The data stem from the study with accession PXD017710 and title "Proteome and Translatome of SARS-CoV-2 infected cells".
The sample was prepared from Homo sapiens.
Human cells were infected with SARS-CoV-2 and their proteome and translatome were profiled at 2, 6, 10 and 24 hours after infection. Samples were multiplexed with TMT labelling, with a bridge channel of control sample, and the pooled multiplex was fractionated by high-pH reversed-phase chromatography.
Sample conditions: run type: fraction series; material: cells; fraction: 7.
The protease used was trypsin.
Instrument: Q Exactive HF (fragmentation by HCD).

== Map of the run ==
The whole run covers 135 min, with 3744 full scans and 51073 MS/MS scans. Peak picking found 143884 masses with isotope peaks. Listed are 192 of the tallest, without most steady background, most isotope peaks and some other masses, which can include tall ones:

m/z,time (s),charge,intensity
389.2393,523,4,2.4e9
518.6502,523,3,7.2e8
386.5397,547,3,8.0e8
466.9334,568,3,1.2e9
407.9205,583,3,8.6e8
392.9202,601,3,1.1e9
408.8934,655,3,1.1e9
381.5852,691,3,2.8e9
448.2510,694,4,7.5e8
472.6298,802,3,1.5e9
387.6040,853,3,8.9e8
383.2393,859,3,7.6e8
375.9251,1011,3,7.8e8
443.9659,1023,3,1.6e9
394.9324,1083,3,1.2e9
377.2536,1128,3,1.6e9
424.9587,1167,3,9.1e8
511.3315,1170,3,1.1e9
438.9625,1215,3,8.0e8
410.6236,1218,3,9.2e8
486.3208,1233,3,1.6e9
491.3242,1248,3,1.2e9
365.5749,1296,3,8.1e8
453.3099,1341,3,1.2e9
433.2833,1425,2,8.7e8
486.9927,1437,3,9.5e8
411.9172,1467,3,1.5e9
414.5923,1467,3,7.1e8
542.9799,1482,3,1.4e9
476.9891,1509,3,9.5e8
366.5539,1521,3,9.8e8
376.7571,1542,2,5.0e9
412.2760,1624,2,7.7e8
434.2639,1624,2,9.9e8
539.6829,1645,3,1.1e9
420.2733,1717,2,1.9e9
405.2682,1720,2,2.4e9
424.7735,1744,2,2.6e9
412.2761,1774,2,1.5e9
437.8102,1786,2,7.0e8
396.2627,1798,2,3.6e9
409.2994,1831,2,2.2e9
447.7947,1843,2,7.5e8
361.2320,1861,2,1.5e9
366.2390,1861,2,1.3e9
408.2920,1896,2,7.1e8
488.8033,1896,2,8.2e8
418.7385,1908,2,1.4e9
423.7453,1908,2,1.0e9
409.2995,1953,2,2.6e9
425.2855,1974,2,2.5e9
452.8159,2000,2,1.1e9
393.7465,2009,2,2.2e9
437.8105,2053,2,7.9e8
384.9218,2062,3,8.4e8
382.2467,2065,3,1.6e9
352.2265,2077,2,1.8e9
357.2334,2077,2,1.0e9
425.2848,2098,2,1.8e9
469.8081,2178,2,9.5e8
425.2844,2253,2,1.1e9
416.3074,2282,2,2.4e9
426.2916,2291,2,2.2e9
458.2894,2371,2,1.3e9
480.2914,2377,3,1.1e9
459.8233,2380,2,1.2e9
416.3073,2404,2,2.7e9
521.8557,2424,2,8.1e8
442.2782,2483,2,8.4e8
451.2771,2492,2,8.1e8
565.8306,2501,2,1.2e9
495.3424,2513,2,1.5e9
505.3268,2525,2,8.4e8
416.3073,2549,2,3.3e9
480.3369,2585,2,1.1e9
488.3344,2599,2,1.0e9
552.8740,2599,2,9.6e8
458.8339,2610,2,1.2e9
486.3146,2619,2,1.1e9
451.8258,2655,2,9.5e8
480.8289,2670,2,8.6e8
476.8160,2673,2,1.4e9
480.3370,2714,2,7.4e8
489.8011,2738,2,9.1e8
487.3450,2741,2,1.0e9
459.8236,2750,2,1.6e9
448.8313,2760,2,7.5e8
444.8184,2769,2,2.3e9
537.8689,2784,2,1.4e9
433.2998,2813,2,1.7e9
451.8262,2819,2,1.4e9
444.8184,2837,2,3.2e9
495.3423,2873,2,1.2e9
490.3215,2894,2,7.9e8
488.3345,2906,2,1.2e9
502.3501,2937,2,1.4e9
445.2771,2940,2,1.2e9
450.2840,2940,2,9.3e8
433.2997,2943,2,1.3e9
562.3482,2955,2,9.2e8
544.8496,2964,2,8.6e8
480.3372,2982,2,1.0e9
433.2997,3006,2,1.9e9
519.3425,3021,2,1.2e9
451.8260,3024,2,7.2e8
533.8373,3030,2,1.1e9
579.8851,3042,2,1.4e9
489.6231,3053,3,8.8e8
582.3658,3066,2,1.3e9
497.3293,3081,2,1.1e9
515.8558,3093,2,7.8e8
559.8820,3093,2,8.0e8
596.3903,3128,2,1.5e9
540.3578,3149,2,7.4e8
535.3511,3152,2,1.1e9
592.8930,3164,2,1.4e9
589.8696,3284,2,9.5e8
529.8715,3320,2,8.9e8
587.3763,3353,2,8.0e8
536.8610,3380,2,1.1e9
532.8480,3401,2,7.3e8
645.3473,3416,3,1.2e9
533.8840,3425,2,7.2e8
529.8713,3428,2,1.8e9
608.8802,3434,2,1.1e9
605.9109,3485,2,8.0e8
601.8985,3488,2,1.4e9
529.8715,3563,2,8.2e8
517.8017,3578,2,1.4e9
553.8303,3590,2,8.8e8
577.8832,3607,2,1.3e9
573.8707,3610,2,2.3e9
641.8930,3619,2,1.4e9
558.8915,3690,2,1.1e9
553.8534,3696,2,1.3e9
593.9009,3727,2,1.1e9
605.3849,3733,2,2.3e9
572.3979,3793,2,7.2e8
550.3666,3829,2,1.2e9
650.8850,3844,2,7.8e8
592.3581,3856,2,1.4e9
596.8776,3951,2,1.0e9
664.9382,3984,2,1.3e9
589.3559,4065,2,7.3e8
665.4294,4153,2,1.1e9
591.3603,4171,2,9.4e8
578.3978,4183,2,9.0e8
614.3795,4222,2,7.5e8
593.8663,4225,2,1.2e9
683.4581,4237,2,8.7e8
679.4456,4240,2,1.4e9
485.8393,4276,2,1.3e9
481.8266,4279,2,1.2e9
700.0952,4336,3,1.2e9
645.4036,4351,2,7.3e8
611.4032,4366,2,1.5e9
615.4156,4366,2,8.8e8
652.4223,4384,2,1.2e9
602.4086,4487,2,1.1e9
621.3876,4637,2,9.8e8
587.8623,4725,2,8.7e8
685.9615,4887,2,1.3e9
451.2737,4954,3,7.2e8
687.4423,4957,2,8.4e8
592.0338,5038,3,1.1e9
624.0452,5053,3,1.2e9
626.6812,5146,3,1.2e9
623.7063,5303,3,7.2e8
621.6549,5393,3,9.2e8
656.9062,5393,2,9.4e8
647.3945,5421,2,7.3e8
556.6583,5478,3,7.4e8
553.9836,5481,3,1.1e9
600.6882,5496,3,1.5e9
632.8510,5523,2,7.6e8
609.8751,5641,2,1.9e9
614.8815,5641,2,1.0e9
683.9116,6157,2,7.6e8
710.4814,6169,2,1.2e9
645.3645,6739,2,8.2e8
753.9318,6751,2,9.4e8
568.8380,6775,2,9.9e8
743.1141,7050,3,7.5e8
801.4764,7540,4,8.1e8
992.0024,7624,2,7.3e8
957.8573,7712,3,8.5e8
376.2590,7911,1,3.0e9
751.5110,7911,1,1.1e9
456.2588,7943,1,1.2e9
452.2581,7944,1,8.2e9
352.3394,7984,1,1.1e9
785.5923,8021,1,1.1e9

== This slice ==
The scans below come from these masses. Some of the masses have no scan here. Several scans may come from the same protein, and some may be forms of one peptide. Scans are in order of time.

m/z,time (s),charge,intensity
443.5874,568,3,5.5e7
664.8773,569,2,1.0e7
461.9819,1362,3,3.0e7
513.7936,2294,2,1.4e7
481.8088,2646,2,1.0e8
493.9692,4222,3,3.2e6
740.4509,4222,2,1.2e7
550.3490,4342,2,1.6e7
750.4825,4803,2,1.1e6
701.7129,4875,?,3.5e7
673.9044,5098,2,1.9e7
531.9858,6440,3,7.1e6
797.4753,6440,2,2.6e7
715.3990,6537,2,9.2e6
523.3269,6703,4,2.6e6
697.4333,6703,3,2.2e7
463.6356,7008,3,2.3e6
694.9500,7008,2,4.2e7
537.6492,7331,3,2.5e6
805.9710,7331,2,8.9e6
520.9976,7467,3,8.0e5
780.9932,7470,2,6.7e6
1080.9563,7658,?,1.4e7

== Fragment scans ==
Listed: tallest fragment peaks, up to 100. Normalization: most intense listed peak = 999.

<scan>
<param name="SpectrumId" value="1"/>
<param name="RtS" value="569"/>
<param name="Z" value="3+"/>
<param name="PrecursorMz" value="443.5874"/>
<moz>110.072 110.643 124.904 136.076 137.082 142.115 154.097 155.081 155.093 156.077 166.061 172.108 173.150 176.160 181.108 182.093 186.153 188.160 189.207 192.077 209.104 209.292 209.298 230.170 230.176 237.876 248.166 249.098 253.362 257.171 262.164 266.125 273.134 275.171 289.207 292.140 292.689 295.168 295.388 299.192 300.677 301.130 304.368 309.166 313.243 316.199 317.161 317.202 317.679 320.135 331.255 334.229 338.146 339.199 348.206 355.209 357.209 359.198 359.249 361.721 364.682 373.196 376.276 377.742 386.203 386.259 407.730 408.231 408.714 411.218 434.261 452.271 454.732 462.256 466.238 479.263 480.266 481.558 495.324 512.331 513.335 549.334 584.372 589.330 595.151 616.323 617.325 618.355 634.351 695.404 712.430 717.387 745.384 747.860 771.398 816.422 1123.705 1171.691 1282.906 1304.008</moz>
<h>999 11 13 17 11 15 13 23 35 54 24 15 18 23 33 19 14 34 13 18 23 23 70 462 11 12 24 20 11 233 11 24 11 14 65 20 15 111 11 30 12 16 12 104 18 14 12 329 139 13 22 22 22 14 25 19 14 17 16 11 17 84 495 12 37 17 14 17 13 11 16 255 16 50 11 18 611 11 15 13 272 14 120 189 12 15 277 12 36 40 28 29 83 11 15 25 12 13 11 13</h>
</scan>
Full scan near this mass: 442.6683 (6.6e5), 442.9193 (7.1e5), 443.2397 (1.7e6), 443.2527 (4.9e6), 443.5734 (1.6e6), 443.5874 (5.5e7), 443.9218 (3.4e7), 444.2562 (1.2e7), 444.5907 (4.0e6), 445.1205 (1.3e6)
Possible peptides:
- [TMT6plex]-SYHQAHK[TMT6plex] - 99%
From: Thymocyte nuclear protein 1 (THYN1, Q9P016)
Fragment annotation:
110.072 → imm. H
136.076 → imm. Y
181.108 → int. AH-CO
209.104 → int. AH
230.170 → cleaved tag
257.171 → y2 2+
266.125 → int. HQ
273.134 → int. YH-CO
289.207 → a1
292.689 → y3 2+
301.130 → int. YH
309.166 → b3 2+
317.202 → b1
348.206 → y4-NH3 2+
359.249 → y1-NH3
364.682 → b4-NH3 2+
373.196 → b4 2+
376.276 → y1
408.714 → b5 2+
452.271 → a2
462.256 → b2-H2O
480.266 → b2
495.324 → y2-H2O
513.335 → y2
584.372 → y3
589.330 → a3
617.325 → b3
695.404 → y4-NH3
712.430 → y4
717.387 → a4
745.384 → b4
816.422 → b5

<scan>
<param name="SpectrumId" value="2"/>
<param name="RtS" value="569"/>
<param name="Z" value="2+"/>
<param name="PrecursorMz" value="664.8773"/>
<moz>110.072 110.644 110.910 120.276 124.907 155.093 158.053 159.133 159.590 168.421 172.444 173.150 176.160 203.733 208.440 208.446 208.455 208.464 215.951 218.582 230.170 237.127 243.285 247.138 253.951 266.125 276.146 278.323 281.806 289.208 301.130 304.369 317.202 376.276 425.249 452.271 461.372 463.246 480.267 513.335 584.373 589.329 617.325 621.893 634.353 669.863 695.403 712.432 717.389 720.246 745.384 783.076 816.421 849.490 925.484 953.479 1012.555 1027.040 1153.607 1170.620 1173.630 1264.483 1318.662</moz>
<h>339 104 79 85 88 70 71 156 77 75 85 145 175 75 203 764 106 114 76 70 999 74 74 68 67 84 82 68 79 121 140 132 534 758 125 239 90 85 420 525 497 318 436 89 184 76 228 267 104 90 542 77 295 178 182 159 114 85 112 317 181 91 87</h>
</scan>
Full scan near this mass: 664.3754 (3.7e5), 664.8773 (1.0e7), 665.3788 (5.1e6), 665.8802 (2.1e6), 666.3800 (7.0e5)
The same neutral mass as scan 1, at another charge and at about the same time. Recurring here: that scan's b2, b3, b4, b5, y1, y2, y3 and y4.
Possible peptides:
- [TMT6plex]-SYHQAHK[TMT6plex] - 99%
From: Thymocyte nuclear protein 1 (THYN1, Q9P016)
Fragment annotation:
110.072 → imm. H
230.170 → cleaved tag
266.125 → int. HQ
289.208 → a1
301.130 → int. YH
317.202 → b1
376.276 → y1
425.249 → y5 2+
452.271 → a2
480.267 → b2
513.335 → y2
584.373 → y3
589.329 → a3
617.325 → b3
695.403 → y4-NH3
712.432 → y4
717.389 → a4
745.384 → b4
816.421 → b5
849.490 → y5
925.484 → a6
953.479 → b6
1012.555 → y6

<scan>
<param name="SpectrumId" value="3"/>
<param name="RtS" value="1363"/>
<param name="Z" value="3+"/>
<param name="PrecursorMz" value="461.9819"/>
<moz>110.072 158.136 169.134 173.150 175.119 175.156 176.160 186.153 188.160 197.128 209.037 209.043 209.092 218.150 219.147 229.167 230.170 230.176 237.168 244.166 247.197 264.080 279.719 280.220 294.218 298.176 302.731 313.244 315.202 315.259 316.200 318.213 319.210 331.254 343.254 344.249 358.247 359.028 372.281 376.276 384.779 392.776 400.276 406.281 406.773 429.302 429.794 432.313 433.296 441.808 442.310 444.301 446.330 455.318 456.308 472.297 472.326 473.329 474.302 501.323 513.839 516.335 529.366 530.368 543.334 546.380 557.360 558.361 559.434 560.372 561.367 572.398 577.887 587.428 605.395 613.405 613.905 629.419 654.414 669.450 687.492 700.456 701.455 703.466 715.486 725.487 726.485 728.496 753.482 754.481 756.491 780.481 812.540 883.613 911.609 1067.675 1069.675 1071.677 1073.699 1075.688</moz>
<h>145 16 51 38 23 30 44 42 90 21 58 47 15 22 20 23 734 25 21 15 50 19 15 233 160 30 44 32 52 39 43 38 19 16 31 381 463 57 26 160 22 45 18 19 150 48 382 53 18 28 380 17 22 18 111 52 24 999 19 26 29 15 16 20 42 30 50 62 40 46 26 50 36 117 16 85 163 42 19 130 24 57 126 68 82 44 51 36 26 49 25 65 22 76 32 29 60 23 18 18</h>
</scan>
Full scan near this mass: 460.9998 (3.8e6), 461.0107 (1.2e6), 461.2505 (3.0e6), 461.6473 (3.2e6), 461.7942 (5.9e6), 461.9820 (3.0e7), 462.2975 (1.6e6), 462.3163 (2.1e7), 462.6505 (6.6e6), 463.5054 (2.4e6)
Possible peptides:
- [TMT6plex]-K[TMT6plex]AGPVPK[TMT6plex] - 98%
From: Actin maturation protease (ACTMAP, Q5BKX5) (or a close relative)
Fragment annotation:
230.170 → cleaved tag
237.168 → y2 2+
294.218 → b1 2+
358.247 → b3 2+
376.276 → y1
406.773 → b4 2+
455.318 → y2-H2O
456.308 → b5 2+
473.329 → y2
559.434 → a1
572.398 → y3
587.428 → b1
669.450 → y4
687.492 → a3
715.486 → b3
780.481 → y6-NH3
812.540 → b4
883.613 → a5
911.609 → b5

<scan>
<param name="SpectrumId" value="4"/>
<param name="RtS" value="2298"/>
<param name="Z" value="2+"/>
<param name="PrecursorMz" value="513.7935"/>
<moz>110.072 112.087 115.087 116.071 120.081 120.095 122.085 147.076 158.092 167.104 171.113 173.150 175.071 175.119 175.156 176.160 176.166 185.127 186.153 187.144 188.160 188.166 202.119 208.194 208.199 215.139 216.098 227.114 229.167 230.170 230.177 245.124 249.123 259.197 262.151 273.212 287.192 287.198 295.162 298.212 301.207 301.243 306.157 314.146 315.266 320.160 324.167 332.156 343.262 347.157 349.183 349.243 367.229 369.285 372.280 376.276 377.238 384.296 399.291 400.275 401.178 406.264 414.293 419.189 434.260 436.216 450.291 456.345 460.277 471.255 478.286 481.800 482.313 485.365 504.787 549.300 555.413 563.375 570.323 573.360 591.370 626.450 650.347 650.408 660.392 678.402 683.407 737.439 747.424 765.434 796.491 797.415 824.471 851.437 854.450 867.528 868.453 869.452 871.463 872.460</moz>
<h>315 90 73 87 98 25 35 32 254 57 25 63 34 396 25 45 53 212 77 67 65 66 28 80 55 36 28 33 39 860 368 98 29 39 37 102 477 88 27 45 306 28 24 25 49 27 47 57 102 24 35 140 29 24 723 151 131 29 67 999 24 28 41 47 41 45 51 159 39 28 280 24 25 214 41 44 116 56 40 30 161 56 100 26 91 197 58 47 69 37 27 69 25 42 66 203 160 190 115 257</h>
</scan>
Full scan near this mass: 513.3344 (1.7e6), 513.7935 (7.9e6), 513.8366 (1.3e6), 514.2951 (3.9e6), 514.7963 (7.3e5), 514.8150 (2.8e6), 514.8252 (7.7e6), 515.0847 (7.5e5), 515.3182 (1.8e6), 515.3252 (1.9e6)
Possible peptides:
- [TMT6plex]-FTLSSSR - 99%
From: WD repeat-containing protein 75 (WDR75, Q8IWA0)
Fragment annotation:
112.087 → imm. R-NH3
120.081 → imm. F
158.092 → y1-NH3
175.119 → y1
230.170 → cleaved tag
245.124 → y2-NH3
262.151 → y2
332.156 → y3-NH3
349.183 → y3
349.243 → a1
377.238 → b1
419.189 → y4-NH3
436.216 → y4
450.291 → a2
460.277 → b2-H2O
478.286 → b2
504.787 → parent-H2O 2+
549.300 → y5
563.375 → a3
573.360 → b3-H2O
591.370 → b3
650.347 → y6
650.408 → a4
660.392 → b4-H2O
678.402 → b4
737.439 → a5
747.424 → b5-H2O
765.434 → b5

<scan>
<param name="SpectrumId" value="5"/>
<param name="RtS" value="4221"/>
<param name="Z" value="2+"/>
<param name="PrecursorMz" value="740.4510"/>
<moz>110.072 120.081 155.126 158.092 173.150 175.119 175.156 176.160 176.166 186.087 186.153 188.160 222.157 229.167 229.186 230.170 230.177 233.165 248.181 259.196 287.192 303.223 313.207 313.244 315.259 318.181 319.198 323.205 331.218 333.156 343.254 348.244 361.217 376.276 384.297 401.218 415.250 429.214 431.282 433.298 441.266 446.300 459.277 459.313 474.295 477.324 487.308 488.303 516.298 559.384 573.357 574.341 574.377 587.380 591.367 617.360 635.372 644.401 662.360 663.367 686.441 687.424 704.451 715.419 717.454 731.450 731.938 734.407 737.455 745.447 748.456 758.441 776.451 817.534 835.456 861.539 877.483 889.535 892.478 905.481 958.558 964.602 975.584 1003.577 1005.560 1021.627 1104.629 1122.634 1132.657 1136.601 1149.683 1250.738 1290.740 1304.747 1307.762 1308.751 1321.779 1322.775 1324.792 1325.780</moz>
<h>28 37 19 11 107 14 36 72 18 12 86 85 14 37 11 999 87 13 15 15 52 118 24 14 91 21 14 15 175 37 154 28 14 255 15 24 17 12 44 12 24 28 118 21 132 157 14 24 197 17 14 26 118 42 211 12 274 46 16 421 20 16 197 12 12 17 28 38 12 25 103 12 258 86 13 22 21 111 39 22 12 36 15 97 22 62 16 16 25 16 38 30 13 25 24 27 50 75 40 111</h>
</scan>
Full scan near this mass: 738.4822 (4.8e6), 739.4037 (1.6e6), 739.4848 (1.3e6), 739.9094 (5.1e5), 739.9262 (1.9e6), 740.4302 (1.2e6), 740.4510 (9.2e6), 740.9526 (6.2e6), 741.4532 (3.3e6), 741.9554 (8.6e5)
Possible peptides:
- [TMT6plex]-TQGFILNTK[TMT6plex] - 99%
From: WD repeat-containing protein 75 (WDR75, Q8IWA0)
Fragment annotation:
120.081 → imm. F
158.092 → int. QG-CO
186.087 → int. QG
230.170 → cleaved tag
303.223 → a1
318.181 → int. GFI
331.218 → b1
333.156 → int. QGF
376.276 → y1
431.282 → a2
441.266 → b2-H2O
459.277 → b2
459.313 → y2-H2O
474.295 → y6-NH3 2+
477.324 → y2
488.303 → a3
516.298 → b3
573.357 → y3-H2O
574.341 → y3-NH3
591.367 → y3
635.372 → a4
663.367 → b4
686.441 → y4-H2O
687.424 → y4-NH3
704.451 → y4
731.450 → parent-H2O 2+
731.938 → parent-NH3 2+
748.456 → a5
758.441 → b5-H2O
776.451 → b5
817.534 → y5
861.539 → a6
889.535 → b6
964.602 → y6
975.584 → a7
1003.577 → b7
1021.627 → y7
1104.629 → b8
1132.657 → y8-NH3
1149.683 → y8

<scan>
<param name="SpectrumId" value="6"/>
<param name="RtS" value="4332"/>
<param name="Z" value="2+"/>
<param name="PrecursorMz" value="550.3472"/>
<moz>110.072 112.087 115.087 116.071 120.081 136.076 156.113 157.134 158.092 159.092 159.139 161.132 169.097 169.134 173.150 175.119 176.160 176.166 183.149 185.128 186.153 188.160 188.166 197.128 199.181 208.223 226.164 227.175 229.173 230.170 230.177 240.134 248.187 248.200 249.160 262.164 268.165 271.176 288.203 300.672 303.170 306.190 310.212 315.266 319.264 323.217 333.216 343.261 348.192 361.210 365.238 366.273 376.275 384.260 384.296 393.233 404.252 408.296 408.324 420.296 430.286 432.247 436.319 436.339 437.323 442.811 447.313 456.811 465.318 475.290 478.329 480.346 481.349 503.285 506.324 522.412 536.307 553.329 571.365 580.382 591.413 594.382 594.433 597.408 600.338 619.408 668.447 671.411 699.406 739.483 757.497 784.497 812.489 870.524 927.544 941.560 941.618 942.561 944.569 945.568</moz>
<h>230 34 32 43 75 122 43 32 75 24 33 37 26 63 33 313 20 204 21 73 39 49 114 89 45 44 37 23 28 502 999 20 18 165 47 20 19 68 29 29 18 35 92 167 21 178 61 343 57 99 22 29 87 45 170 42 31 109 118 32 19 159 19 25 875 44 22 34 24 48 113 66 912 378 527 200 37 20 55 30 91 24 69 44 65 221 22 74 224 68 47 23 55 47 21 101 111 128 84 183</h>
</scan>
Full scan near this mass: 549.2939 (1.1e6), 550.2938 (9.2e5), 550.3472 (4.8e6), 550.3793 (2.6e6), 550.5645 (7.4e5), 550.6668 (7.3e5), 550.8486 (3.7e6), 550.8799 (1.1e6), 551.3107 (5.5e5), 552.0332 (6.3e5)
Possible peptides:
- [TMT6plex]-MAAPVLLR - 99%
From: Vitamin K epoxide reductase complex subunit 1-like protein 1 (VKORC1L1, Q8N0U8)
Fragment annotation:
112.087 → imm. R-NH3
158.092 → y1-NH3
175.119 → y1
230.170 → cleaved tag
271.176 → y2-NH3
288.203 → y2
333.216 → a1
361.210 → b1
384.260 → y3-NH3
404.252 → a2
432.247 → b2
475.290 → a3
503.285 → b3
580.382 → y5-NH3
597.408 → y5
600.338 → b4
668.447 → y6
671.411 → a5
699.406 → b5
739.483 → y7
784.497 → a6
812.489 → b6

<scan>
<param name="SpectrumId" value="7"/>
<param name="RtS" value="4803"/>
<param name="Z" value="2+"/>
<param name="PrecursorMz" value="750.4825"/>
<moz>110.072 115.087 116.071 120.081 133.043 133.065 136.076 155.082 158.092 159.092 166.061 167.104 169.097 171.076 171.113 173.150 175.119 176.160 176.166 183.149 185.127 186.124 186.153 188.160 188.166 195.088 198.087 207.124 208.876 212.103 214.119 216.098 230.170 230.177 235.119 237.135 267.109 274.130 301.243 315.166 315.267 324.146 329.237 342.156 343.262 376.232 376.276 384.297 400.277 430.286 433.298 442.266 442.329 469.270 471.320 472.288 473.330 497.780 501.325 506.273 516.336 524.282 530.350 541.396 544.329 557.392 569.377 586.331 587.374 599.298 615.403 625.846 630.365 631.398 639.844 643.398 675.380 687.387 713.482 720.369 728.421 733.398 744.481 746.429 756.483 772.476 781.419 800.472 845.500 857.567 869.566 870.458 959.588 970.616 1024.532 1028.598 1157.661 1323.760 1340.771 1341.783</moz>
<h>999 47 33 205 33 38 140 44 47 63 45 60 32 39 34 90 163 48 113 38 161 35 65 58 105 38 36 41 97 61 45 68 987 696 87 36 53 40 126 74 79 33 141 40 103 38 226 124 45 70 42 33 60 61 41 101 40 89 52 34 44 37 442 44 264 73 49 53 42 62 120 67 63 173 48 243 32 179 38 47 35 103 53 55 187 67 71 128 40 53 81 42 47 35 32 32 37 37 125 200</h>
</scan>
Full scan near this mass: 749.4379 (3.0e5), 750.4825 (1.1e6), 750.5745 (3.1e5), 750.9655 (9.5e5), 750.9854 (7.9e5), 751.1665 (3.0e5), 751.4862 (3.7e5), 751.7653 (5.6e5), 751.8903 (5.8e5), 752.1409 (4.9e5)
Possible peptides:
- [TMT6plex]-VTNVLITPGK[TMT6plex] - 99%
From: Proline-rich protein 11 (PRR11, Q96HE9)
Fragment annotation:
230.170 → cleaved tag
301.243 → a1
315.166 → int. TNV
329.237 → b1
376.276 → y1
430.286 → b2
433.298 → y2
516.336 → a3
530.350 → y3
544.329 → b3
615.403 → a4
631.398 → y4
643.398 → b4
744.481 → y5
756.483 → b5
857.567 → y6
869.566 → b6
970.616 → b7

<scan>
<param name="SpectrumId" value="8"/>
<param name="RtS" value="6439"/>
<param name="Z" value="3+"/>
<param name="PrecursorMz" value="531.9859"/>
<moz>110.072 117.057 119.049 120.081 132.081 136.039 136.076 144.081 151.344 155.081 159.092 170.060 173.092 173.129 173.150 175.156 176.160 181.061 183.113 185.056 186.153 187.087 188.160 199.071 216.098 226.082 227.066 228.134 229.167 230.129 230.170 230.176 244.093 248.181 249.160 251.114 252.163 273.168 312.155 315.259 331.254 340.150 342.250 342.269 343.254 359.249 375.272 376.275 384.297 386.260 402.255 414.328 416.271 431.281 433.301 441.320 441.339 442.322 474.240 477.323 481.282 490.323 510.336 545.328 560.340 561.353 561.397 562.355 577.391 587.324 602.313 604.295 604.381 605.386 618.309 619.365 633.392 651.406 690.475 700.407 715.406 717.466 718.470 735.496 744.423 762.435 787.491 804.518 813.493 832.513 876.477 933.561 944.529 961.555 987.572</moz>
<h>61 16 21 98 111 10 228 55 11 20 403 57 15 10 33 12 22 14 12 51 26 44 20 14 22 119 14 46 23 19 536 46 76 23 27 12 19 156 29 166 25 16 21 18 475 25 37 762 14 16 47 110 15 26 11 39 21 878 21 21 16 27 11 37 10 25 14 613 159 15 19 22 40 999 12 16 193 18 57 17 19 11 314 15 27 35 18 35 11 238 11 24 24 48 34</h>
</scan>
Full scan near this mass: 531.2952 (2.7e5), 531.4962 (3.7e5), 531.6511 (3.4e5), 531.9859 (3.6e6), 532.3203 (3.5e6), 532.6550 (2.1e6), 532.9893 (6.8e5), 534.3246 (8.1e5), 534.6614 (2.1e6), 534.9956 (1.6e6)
Possible peptides:
- [TMT6plex]-LVYLNEAWK[TMT6plex] - 99%
From: Vitamin K epoxide reductase complex subunit 1-like protein 1 (VKORC1L1, Q8N0U8)
Fragment annotation:
136.076 → imm. Y
159.092 → imm. W
216.098 → int. NE-CO
226.082 → int. NE-H2O
228.134 → int. LN
230.170 → cleaved tag
244.093 → int. NE
273.168 → y2-NH3 2+
315.259 → a1
343.254 → b1
359.249 → y1-NH3
376.275 → y1
414.328 → a2
442.322 → b2
545.328 → y2-NH3
562.355 → y2
577.391 → a3
605.386 → b3
633.392 → y3
690.475 → a4
718.470 → b4
744.423 → y4-H2O
762.435 → y4
804.518 → a5
832.513 → b5
876.477 → y5
933.561 → a6
944.529 → b6-NH3
961.555 → b6

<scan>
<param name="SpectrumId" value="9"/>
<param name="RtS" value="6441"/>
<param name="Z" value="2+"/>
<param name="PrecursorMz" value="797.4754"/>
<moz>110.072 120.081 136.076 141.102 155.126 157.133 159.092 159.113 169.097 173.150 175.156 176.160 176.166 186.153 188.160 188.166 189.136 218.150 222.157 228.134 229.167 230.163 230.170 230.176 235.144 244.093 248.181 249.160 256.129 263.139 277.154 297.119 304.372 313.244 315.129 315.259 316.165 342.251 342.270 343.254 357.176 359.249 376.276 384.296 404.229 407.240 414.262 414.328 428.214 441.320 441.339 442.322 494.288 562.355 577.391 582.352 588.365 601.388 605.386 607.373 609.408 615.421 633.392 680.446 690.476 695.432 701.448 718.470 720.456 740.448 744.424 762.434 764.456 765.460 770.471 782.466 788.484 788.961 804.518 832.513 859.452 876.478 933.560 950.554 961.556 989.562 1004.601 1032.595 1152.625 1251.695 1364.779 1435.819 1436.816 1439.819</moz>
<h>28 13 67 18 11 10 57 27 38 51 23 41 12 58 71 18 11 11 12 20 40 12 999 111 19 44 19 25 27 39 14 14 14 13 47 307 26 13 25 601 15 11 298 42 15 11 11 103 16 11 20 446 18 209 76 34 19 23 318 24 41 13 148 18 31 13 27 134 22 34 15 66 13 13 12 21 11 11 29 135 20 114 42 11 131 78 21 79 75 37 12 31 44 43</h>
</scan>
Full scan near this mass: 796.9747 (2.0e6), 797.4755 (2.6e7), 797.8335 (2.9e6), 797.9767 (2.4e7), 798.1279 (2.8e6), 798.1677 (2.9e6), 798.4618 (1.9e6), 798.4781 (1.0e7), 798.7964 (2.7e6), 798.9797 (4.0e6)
Same neutral mass as scan 8, in a different charge state and at about the same time. Shared peaks include scan 8's b4, b5, b6, y1, y2, y3, y4 and y5.
Possible peptides:
- [TMT6plex]-LVYLNEAWK[TMT6plex] - 99%
From: Vitamin K epoxide reductase complex subunit 1-like protein 1 (VKORC1L1, Q8N0U8)
Fragment annotation:
136.076 → imm. Y
159.092 → imm. W
228.134 → int. LN
230.170 → cleaved tag
235.144 → int. VY-CO
244.093 → int. NE
249.160 → int. YL-CO
263.139 → int. VY
277.154 → int. YL
297.119 → int. NEA-H2O
315.129 → int. NEA
315.259 → a1
343.254 → b1
357.176 → int. LNE
359.249 → y1-NH3
376.276 → y1
414.328 → a2
428.214 → int. LNEA
442.322 → b2
562.355 → y2
577.391 → a3
605.386 → b3
633.392 → y3
690.476 → a4
718.470 → b4
744.424 → y4-H2O
762.434 → y4
788.961 → parent-NH3 2+
804.518 → a5
832.513 → b5
859.452 → y5-NH3
876.478 → y5
933.560 → a6
961.556 → b6
989.562 → y6
1004.601 → a7
1032.595 → b7
1152.625 → y7
1251.695 → y8

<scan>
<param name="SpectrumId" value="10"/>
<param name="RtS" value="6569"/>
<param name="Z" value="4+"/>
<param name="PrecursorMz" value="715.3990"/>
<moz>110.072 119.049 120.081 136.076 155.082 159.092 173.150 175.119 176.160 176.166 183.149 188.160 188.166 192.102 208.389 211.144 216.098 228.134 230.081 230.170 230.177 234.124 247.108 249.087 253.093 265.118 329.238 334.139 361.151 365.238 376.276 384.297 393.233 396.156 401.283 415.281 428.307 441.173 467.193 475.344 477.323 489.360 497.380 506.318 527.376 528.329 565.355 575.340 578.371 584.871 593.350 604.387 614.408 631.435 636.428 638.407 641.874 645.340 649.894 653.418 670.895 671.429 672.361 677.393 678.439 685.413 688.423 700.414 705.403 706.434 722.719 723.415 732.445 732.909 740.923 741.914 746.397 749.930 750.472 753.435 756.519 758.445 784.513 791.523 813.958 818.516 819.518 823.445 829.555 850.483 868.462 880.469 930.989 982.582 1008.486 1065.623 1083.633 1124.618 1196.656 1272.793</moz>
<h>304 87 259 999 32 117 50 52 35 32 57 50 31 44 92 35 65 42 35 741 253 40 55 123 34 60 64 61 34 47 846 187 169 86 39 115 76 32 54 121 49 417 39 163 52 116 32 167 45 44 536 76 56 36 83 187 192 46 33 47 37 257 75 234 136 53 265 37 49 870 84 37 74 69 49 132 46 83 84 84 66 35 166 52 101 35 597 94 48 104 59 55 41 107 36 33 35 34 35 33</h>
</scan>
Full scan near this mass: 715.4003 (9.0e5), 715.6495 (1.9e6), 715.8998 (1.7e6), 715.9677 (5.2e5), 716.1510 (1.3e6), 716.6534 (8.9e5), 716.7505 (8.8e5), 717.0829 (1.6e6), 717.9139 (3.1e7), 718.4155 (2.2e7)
Possible peptides: no peptide assigned

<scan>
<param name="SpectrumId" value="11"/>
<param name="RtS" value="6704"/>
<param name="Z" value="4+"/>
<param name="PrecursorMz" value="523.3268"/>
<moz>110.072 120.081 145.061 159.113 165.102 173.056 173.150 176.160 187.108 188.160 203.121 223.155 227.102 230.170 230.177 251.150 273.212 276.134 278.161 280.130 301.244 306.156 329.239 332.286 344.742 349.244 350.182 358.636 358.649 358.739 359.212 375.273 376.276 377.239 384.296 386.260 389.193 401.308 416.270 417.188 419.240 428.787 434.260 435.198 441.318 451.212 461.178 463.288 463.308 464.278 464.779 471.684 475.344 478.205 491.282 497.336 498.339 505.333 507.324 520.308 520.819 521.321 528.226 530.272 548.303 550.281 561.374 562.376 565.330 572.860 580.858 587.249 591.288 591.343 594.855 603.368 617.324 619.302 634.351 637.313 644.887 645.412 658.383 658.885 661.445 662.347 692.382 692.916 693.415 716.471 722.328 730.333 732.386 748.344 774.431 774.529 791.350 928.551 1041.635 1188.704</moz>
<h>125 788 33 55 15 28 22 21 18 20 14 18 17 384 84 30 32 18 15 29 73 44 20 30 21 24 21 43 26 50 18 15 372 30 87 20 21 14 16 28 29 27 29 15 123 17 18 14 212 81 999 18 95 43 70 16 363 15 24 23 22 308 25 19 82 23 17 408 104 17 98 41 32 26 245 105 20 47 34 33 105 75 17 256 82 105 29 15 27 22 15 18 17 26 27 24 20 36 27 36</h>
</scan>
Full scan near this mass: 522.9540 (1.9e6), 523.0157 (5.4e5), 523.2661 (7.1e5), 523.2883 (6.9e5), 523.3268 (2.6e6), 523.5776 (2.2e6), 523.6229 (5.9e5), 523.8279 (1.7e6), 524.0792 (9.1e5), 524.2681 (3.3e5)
Possible peptides:
- [TMT6plex]-EK[TMT6plex]PDIFQLVSVK[TMT6plex] - 99%
From: WD repeat-containing protein 75 (WDR75, Q8IWA0)
Fragment annotation:
120.081 → imm. F
159.113 → int. VS-CO
187.108 → int. VS
230.170 → cleaved tag
276.134 → int. FQ
358.739 → b2 2+
359.212 → b1
376.276 → y1
464.779 → b4 2+
475.344 → y2
521.321 → b5 2+
562.376 → y3
594.855 → b6 2+
658.885 → b7 2+
661.445 → y4
716.471 → b2
774.529 → y5
928.551 → b4
1041.635 → b5
1188.704 → b6

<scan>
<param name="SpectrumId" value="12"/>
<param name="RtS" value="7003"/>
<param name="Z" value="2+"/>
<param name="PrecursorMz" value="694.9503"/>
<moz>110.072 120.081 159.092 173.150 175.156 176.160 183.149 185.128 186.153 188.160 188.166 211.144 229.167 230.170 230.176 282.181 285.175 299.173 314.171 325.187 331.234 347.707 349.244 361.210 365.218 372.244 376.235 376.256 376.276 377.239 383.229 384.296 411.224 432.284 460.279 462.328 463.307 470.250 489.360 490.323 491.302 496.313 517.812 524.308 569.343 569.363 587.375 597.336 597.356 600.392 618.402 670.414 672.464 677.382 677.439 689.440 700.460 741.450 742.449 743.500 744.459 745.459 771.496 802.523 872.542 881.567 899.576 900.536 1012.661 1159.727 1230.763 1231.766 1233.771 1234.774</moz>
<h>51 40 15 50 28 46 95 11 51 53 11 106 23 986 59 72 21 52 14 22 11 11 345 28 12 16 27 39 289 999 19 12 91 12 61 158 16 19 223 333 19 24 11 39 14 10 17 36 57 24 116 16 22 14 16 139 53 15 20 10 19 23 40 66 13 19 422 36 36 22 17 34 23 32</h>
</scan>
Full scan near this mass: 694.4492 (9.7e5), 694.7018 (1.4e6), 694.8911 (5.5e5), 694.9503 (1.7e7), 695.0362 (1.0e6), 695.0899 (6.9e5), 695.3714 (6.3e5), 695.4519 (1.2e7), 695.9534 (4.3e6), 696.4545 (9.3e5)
Possible peptides:
- [TMT6plex]-FIPLAELK[TMT6plex] - 99%
From: Thymocyte nuclear protein 1 (THYN1, Q9P016)
Fragment annotation:
120.081 → imm. F
183.149 → int. IP-CO
185.128 → int. LA
211.144 → int. IP
230.170 → cleaved tag
282.181 → int. PLA
314.171 → int. LAE
349.244 → a1
376.276 → y1
377.239 → b1
411.224 → int. PLAE
462.328 → a2
489.360 → y2
490.323 → b2
524.308 → int. PLAEL
569.363 → b3-H2O
587.375 → b3
600.392 → y3-H2O
618.402 → y3
672.464 → a4
689.440 → y4
700.460 → b4
743.500 → a5
771.496 → b5
802.523 → y5
872.542 → a6
881.567 → y6-H2O
899.576 → y6
900.536 → b6
1012.661 → y7

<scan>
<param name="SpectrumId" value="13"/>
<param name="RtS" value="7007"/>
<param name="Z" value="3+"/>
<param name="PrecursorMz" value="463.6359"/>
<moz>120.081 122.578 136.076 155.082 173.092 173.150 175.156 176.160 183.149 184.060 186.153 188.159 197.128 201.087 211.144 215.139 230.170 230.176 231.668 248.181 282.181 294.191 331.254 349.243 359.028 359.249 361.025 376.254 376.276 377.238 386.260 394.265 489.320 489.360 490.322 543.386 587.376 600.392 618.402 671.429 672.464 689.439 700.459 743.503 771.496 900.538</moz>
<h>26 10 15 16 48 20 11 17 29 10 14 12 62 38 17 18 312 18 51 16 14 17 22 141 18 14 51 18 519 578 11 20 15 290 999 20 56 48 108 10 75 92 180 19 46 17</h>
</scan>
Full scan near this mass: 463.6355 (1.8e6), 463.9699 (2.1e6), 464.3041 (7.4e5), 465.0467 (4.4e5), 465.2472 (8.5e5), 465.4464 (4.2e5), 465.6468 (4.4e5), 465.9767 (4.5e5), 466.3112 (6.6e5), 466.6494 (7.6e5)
The same neutral mass as scan 12, in a different charge state and at about the same time. The peaks in common include that scan's b3, b4, b5, b6, y1, y2, y3 and y4.
Possible peptides:
- [TMT6plex]-FIPLAELK[TMT6plex] - 99%
From: Thymocyte nuclear protein 1 (THYN1, Q9P016)
Fragment annotation:
120.081 → imm. F
173.092 → int. AE-CO
183.149 → int. IP-CO
201.087 → int. AE
211.144 → int. IP
230.170 → cleaved tag
282.181 → int. PLA
349.243 → a1
359.249 → y1-NH3
376.276 → y1
377.238 → b1
489.360 → y2
490.322 → b2
587.376 → b3
600.392 → y3-H2O
618.402 → y3
671.429 → y4-H2O
672.464 → a4
689.439 → y4
700.459 → b4
743.503 → a5
771.496 → b5
900.538 → b6

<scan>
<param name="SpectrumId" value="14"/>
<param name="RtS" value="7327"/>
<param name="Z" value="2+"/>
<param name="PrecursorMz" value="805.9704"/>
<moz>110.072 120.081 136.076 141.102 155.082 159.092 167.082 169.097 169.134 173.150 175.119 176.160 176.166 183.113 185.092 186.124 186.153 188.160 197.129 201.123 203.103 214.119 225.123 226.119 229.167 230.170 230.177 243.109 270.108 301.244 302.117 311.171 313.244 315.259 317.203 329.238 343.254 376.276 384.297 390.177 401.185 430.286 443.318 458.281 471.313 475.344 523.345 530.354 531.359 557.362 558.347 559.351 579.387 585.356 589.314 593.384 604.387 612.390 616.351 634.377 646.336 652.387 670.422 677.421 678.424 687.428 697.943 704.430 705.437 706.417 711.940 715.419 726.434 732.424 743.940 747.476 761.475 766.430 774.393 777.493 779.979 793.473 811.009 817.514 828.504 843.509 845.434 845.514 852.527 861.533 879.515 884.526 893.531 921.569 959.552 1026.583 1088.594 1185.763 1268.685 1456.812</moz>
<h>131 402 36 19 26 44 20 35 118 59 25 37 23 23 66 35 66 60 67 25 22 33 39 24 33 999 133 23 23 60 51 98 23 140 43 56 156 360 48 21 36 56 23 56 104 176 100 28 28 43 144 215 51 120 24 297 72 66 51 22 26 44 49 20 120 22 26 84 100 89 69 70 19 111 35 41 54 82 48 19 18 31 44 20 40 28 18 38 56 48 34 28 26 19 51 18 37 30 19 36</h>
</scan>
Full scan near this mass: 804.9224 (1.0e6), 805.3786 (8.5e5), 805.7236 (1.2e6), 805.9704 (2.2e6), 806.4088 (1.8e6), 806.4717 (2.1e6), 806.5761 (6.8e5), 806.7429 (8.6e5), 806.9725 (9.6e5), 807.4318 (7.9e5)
Possible peptides:
- [TMT6plex]-IQNFLNEFK[TMT6plex] - 99%
From: Uncharacterized protein CXorf38 (CXorf38, Q8TB03)
Fragment annotation:
120.081 → imm. F
230.170 → cleaved tag
315.259 → a1
343.254 → b1
376.276 → y1
390.177 → int. QNF
443.318 → a2
471.313 → b2
523.345 → y2
557.362 → a3
585.356 → b3
634.377 → y3-H2O
652.387 → y3
704.430 → a4
732.424 → b4
766.430 → y4
817.514 → a5
845.514 → b5
879.515 → y5
959.552 → b6
1026.583 → y6
1088.594 → b7
1268.685 → y8

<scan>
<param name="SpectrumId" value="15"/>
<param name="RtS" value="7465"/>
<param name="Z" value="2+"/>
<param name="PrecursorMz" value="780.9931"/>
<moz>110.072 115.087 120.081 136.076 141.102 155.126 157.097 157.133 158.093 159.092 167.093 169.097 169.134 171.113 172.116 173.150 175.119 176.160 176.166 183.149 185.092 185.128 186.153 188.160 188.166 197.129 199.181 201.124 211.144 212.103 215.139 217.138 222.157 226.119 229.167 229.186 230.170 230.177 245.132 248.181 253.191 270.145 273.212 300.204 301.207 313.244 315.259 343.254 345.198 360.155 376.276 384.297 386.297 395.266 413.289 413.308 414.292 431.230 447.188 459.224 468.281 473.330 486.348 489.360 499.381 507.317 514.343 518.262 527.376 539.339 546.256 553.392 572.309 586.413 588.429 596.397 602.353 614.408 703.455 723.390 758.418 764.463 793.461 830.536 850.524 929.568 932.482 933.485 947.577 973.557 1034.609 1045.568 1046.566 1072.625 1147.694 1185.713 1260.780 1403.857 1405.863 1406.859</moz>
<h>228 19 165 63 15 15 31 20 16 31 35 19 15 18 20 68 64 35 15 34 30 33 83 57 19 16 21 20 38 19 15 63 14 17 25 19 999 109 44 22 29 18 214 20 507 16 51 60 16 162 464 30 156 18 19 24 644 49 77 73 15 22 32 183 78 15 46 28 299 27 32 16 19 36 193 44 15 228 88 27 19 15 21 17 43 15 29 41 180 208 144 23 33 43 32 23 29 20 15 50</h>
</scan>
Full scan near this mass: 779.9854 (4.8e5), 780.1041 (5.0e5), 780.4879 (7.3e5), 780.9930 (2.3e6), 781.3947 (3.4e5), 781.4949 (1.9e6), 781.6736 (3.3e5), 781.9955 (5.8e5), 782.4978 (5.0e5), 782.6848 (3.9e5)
Possible peptides:
- [TMT6plex]-ALISPFDVIK[TMT6plex] - 99%
From: Mitochondrial thiamine pyrophosphate carrier (SLC25A19, Q9HC21)
Fragment annotation:
120.081 → imm. F
157.097 → int. SP-CO
185.092 → int. SP
201.124 → int. IS
230.170 → cleaved tag
273.212 → a1
301.207 → b1
360.155 → int. PFD
376.276 → y1
386.297 → a2
414.292 → b2
447.188 → int. SPFD
459.224 → int. PFDV
489.360 → y2
499.381 → a3
527.376 → b3
572.309 → int. PFDVI
586.413 → a4
588.429 → y3
596.397 → b4-H2O
614.408 → b4
703.455 → y4
850.524 → y5
929.568 → y6-H2O
947.577 → y6
973.557 → b7
1034.609 → y7
1072.625 → b8
1147.694 → y8
1185.713 → b9
1260.780 → y9

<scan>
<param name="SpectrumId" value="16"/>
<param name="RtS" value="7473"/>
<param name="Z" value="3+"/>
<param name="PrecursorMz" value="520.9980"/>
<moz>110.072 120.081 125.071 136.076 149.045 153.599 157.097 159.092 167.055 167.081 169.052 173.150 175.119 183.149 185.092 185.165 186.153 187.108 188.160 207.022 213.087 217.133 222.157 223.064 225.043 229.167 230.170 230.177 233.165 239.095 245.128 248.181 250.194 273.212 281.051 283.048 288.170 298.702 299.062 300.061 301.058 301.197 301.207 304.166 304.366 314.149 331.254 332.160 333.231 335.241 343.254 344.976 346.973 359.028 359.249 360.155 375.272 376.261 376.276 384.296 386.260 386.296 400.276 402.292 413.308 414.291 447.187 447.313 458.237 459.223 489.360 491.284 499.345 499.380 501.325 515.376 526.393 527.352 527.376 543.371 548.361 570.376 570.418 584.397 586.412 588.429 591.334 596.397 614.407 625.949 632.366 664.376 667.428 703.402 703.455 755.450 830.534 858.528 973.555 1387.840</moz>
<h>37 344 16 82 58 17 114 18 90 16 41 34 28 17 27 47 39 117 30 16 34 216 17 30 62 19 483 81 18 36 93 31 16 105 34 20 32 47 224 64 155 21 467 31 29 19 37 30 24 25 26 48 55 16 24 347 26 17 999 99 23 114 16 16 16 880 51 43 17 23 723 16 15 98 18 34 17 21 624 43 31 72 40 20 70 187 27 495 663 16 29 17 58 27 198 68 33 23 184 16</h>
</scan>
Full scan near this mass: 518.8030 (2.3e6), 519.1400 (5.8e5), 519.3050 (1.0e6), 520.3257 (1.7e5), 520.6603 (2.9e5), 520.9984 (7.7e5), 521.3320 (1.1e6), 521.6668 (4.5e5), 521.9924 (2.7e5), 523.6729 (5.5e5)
Same neutral mass as scan 15, at another charge and at about the same time. The peaks in common include that scan's b2, b3, b4, b7, y1, y2, y3 and y4.
Possible peptides:
- [TMT6plex]-ALISPFDVIK[TMT6plex] - 99%
From: Mitochondrial thiamine pyrophosphate carrier (SLC25A19, Q9HC21)
Fragment annotation:
120.081 → imm. F
157.097 → int. SP-CO
167.081 → int. SP-H2O
185.092 → int. SP
217.133 → int. PF-CO
230.170 → cleaved tag
245.128 → int. PF
273.212 → a1
301.207 → b1
314.149 → int. SPF-H2O
332.160 → int. SPF
359.249 → y1-NH3
360.155 → int. PFD
376.276 → y1
386.296 → a2
414.291 → b2
447.187 → int. SPFD
459.223 → int. PFDV
489.360 → y2
499.380 → a3
527.376 → b3
570.418 → y3-H2O
586.412 → a4
588.429 → y3
596.397 → b4-H2O
614.407 → b4
703.455 → y4
830.534 → a6
858.528 → b6
973.555 → b7

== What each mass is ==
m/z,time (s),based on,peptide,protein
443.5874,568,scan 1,[TMT6plex]-SYHQAHK[TMT6plex],THYN1
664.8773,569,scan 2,[TMT6plex]-SYHQAHK[TMT6plex],THYN1
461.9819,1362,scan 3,[TMT6plex]-K[TMT6plex]AGPVPK[TMT6plex],ACTMAP (or a close relative)
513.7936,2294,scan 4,[TMT6plex]-FTLSSSR,WDR75
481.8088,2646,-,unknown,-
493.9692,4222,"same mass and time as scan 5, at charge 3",[TMT6plex]-TQGFILNTK[TMT6plex],WDR75
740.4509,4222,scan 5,[TMT6plex]-TQGFILNTK[TMT6plex],WDR75
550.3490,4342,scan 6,[TMT6plex]-MAAPVLLR,VKORC1L1
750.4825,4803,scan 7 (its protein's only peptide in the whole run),[TMT6plex]-VTNVLITPGK[TMT6plex],PRR11 (rests on one peptide)
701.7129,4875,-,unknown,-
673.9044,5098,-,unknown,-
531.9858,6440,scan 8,[TMT6plex]-LVYLNEAWK[TMT6plex],VKORC1L1
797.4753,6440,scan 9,[TMT6plex]-LVYLNEAWK[TMT6plex],VKORC1L1
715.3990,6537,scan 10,unknown,-
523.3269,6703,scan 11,[TMT6plex]-EK[TMT6plex]PDIFQLVSVK[TMT6plex],WDR75
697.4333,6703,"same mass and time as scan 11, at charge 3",[TMT6plex]-EK[TMT6plex]PDIFQLVSVK[TMT6plex],WDR75
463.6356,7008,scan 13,[TMT6plex]-FIPLAELK[TMT6plex],THYN1
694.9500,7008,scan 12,[TMT6plex]-FIPLAELK[TMT6plex],THYN1
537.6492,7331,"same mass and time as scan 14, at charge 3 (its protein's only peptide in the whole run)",[TMT6plex]-IQNFLNEFK[TMT6plex],CXorf38 (rests on one peptide)
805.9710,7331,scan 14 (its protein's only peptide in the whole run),[TMT6plex]-IQNFLNEFK[TMT6plex],CXorf38 (rests on one peptide)
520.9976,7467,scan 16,[TMT6plex]-ALISPFDVIK[TMT6plex],SLC25A19
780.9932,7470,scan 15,[TMT6plex]-ALISPFDVIK[TMT6plex],SLC25A19
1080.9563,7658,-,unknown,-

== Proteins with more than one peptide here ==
- Scans 1, 2, 12 and 13: 2 peptides of Thymocyte nuclear protein 1 (THYN1, Q9P016). These scans cover residues 172-186 of its 225 residues.
- Scans 4, 5 and 11: 3 peptides of WD repeat-containing protein 75 (WDR75, Q8IWA0). These scans cover residues 122-133, 191-197 and 428-436 of its 830 residues.
- Scans 6, 8 and 9: 2 peptides of Vitamin K epoxide reductase complex subunit 1-like protein 1 (VKORC1L1, Q8N0U8). These scans cover residues 1-8 and 160-168 of its 176 residues.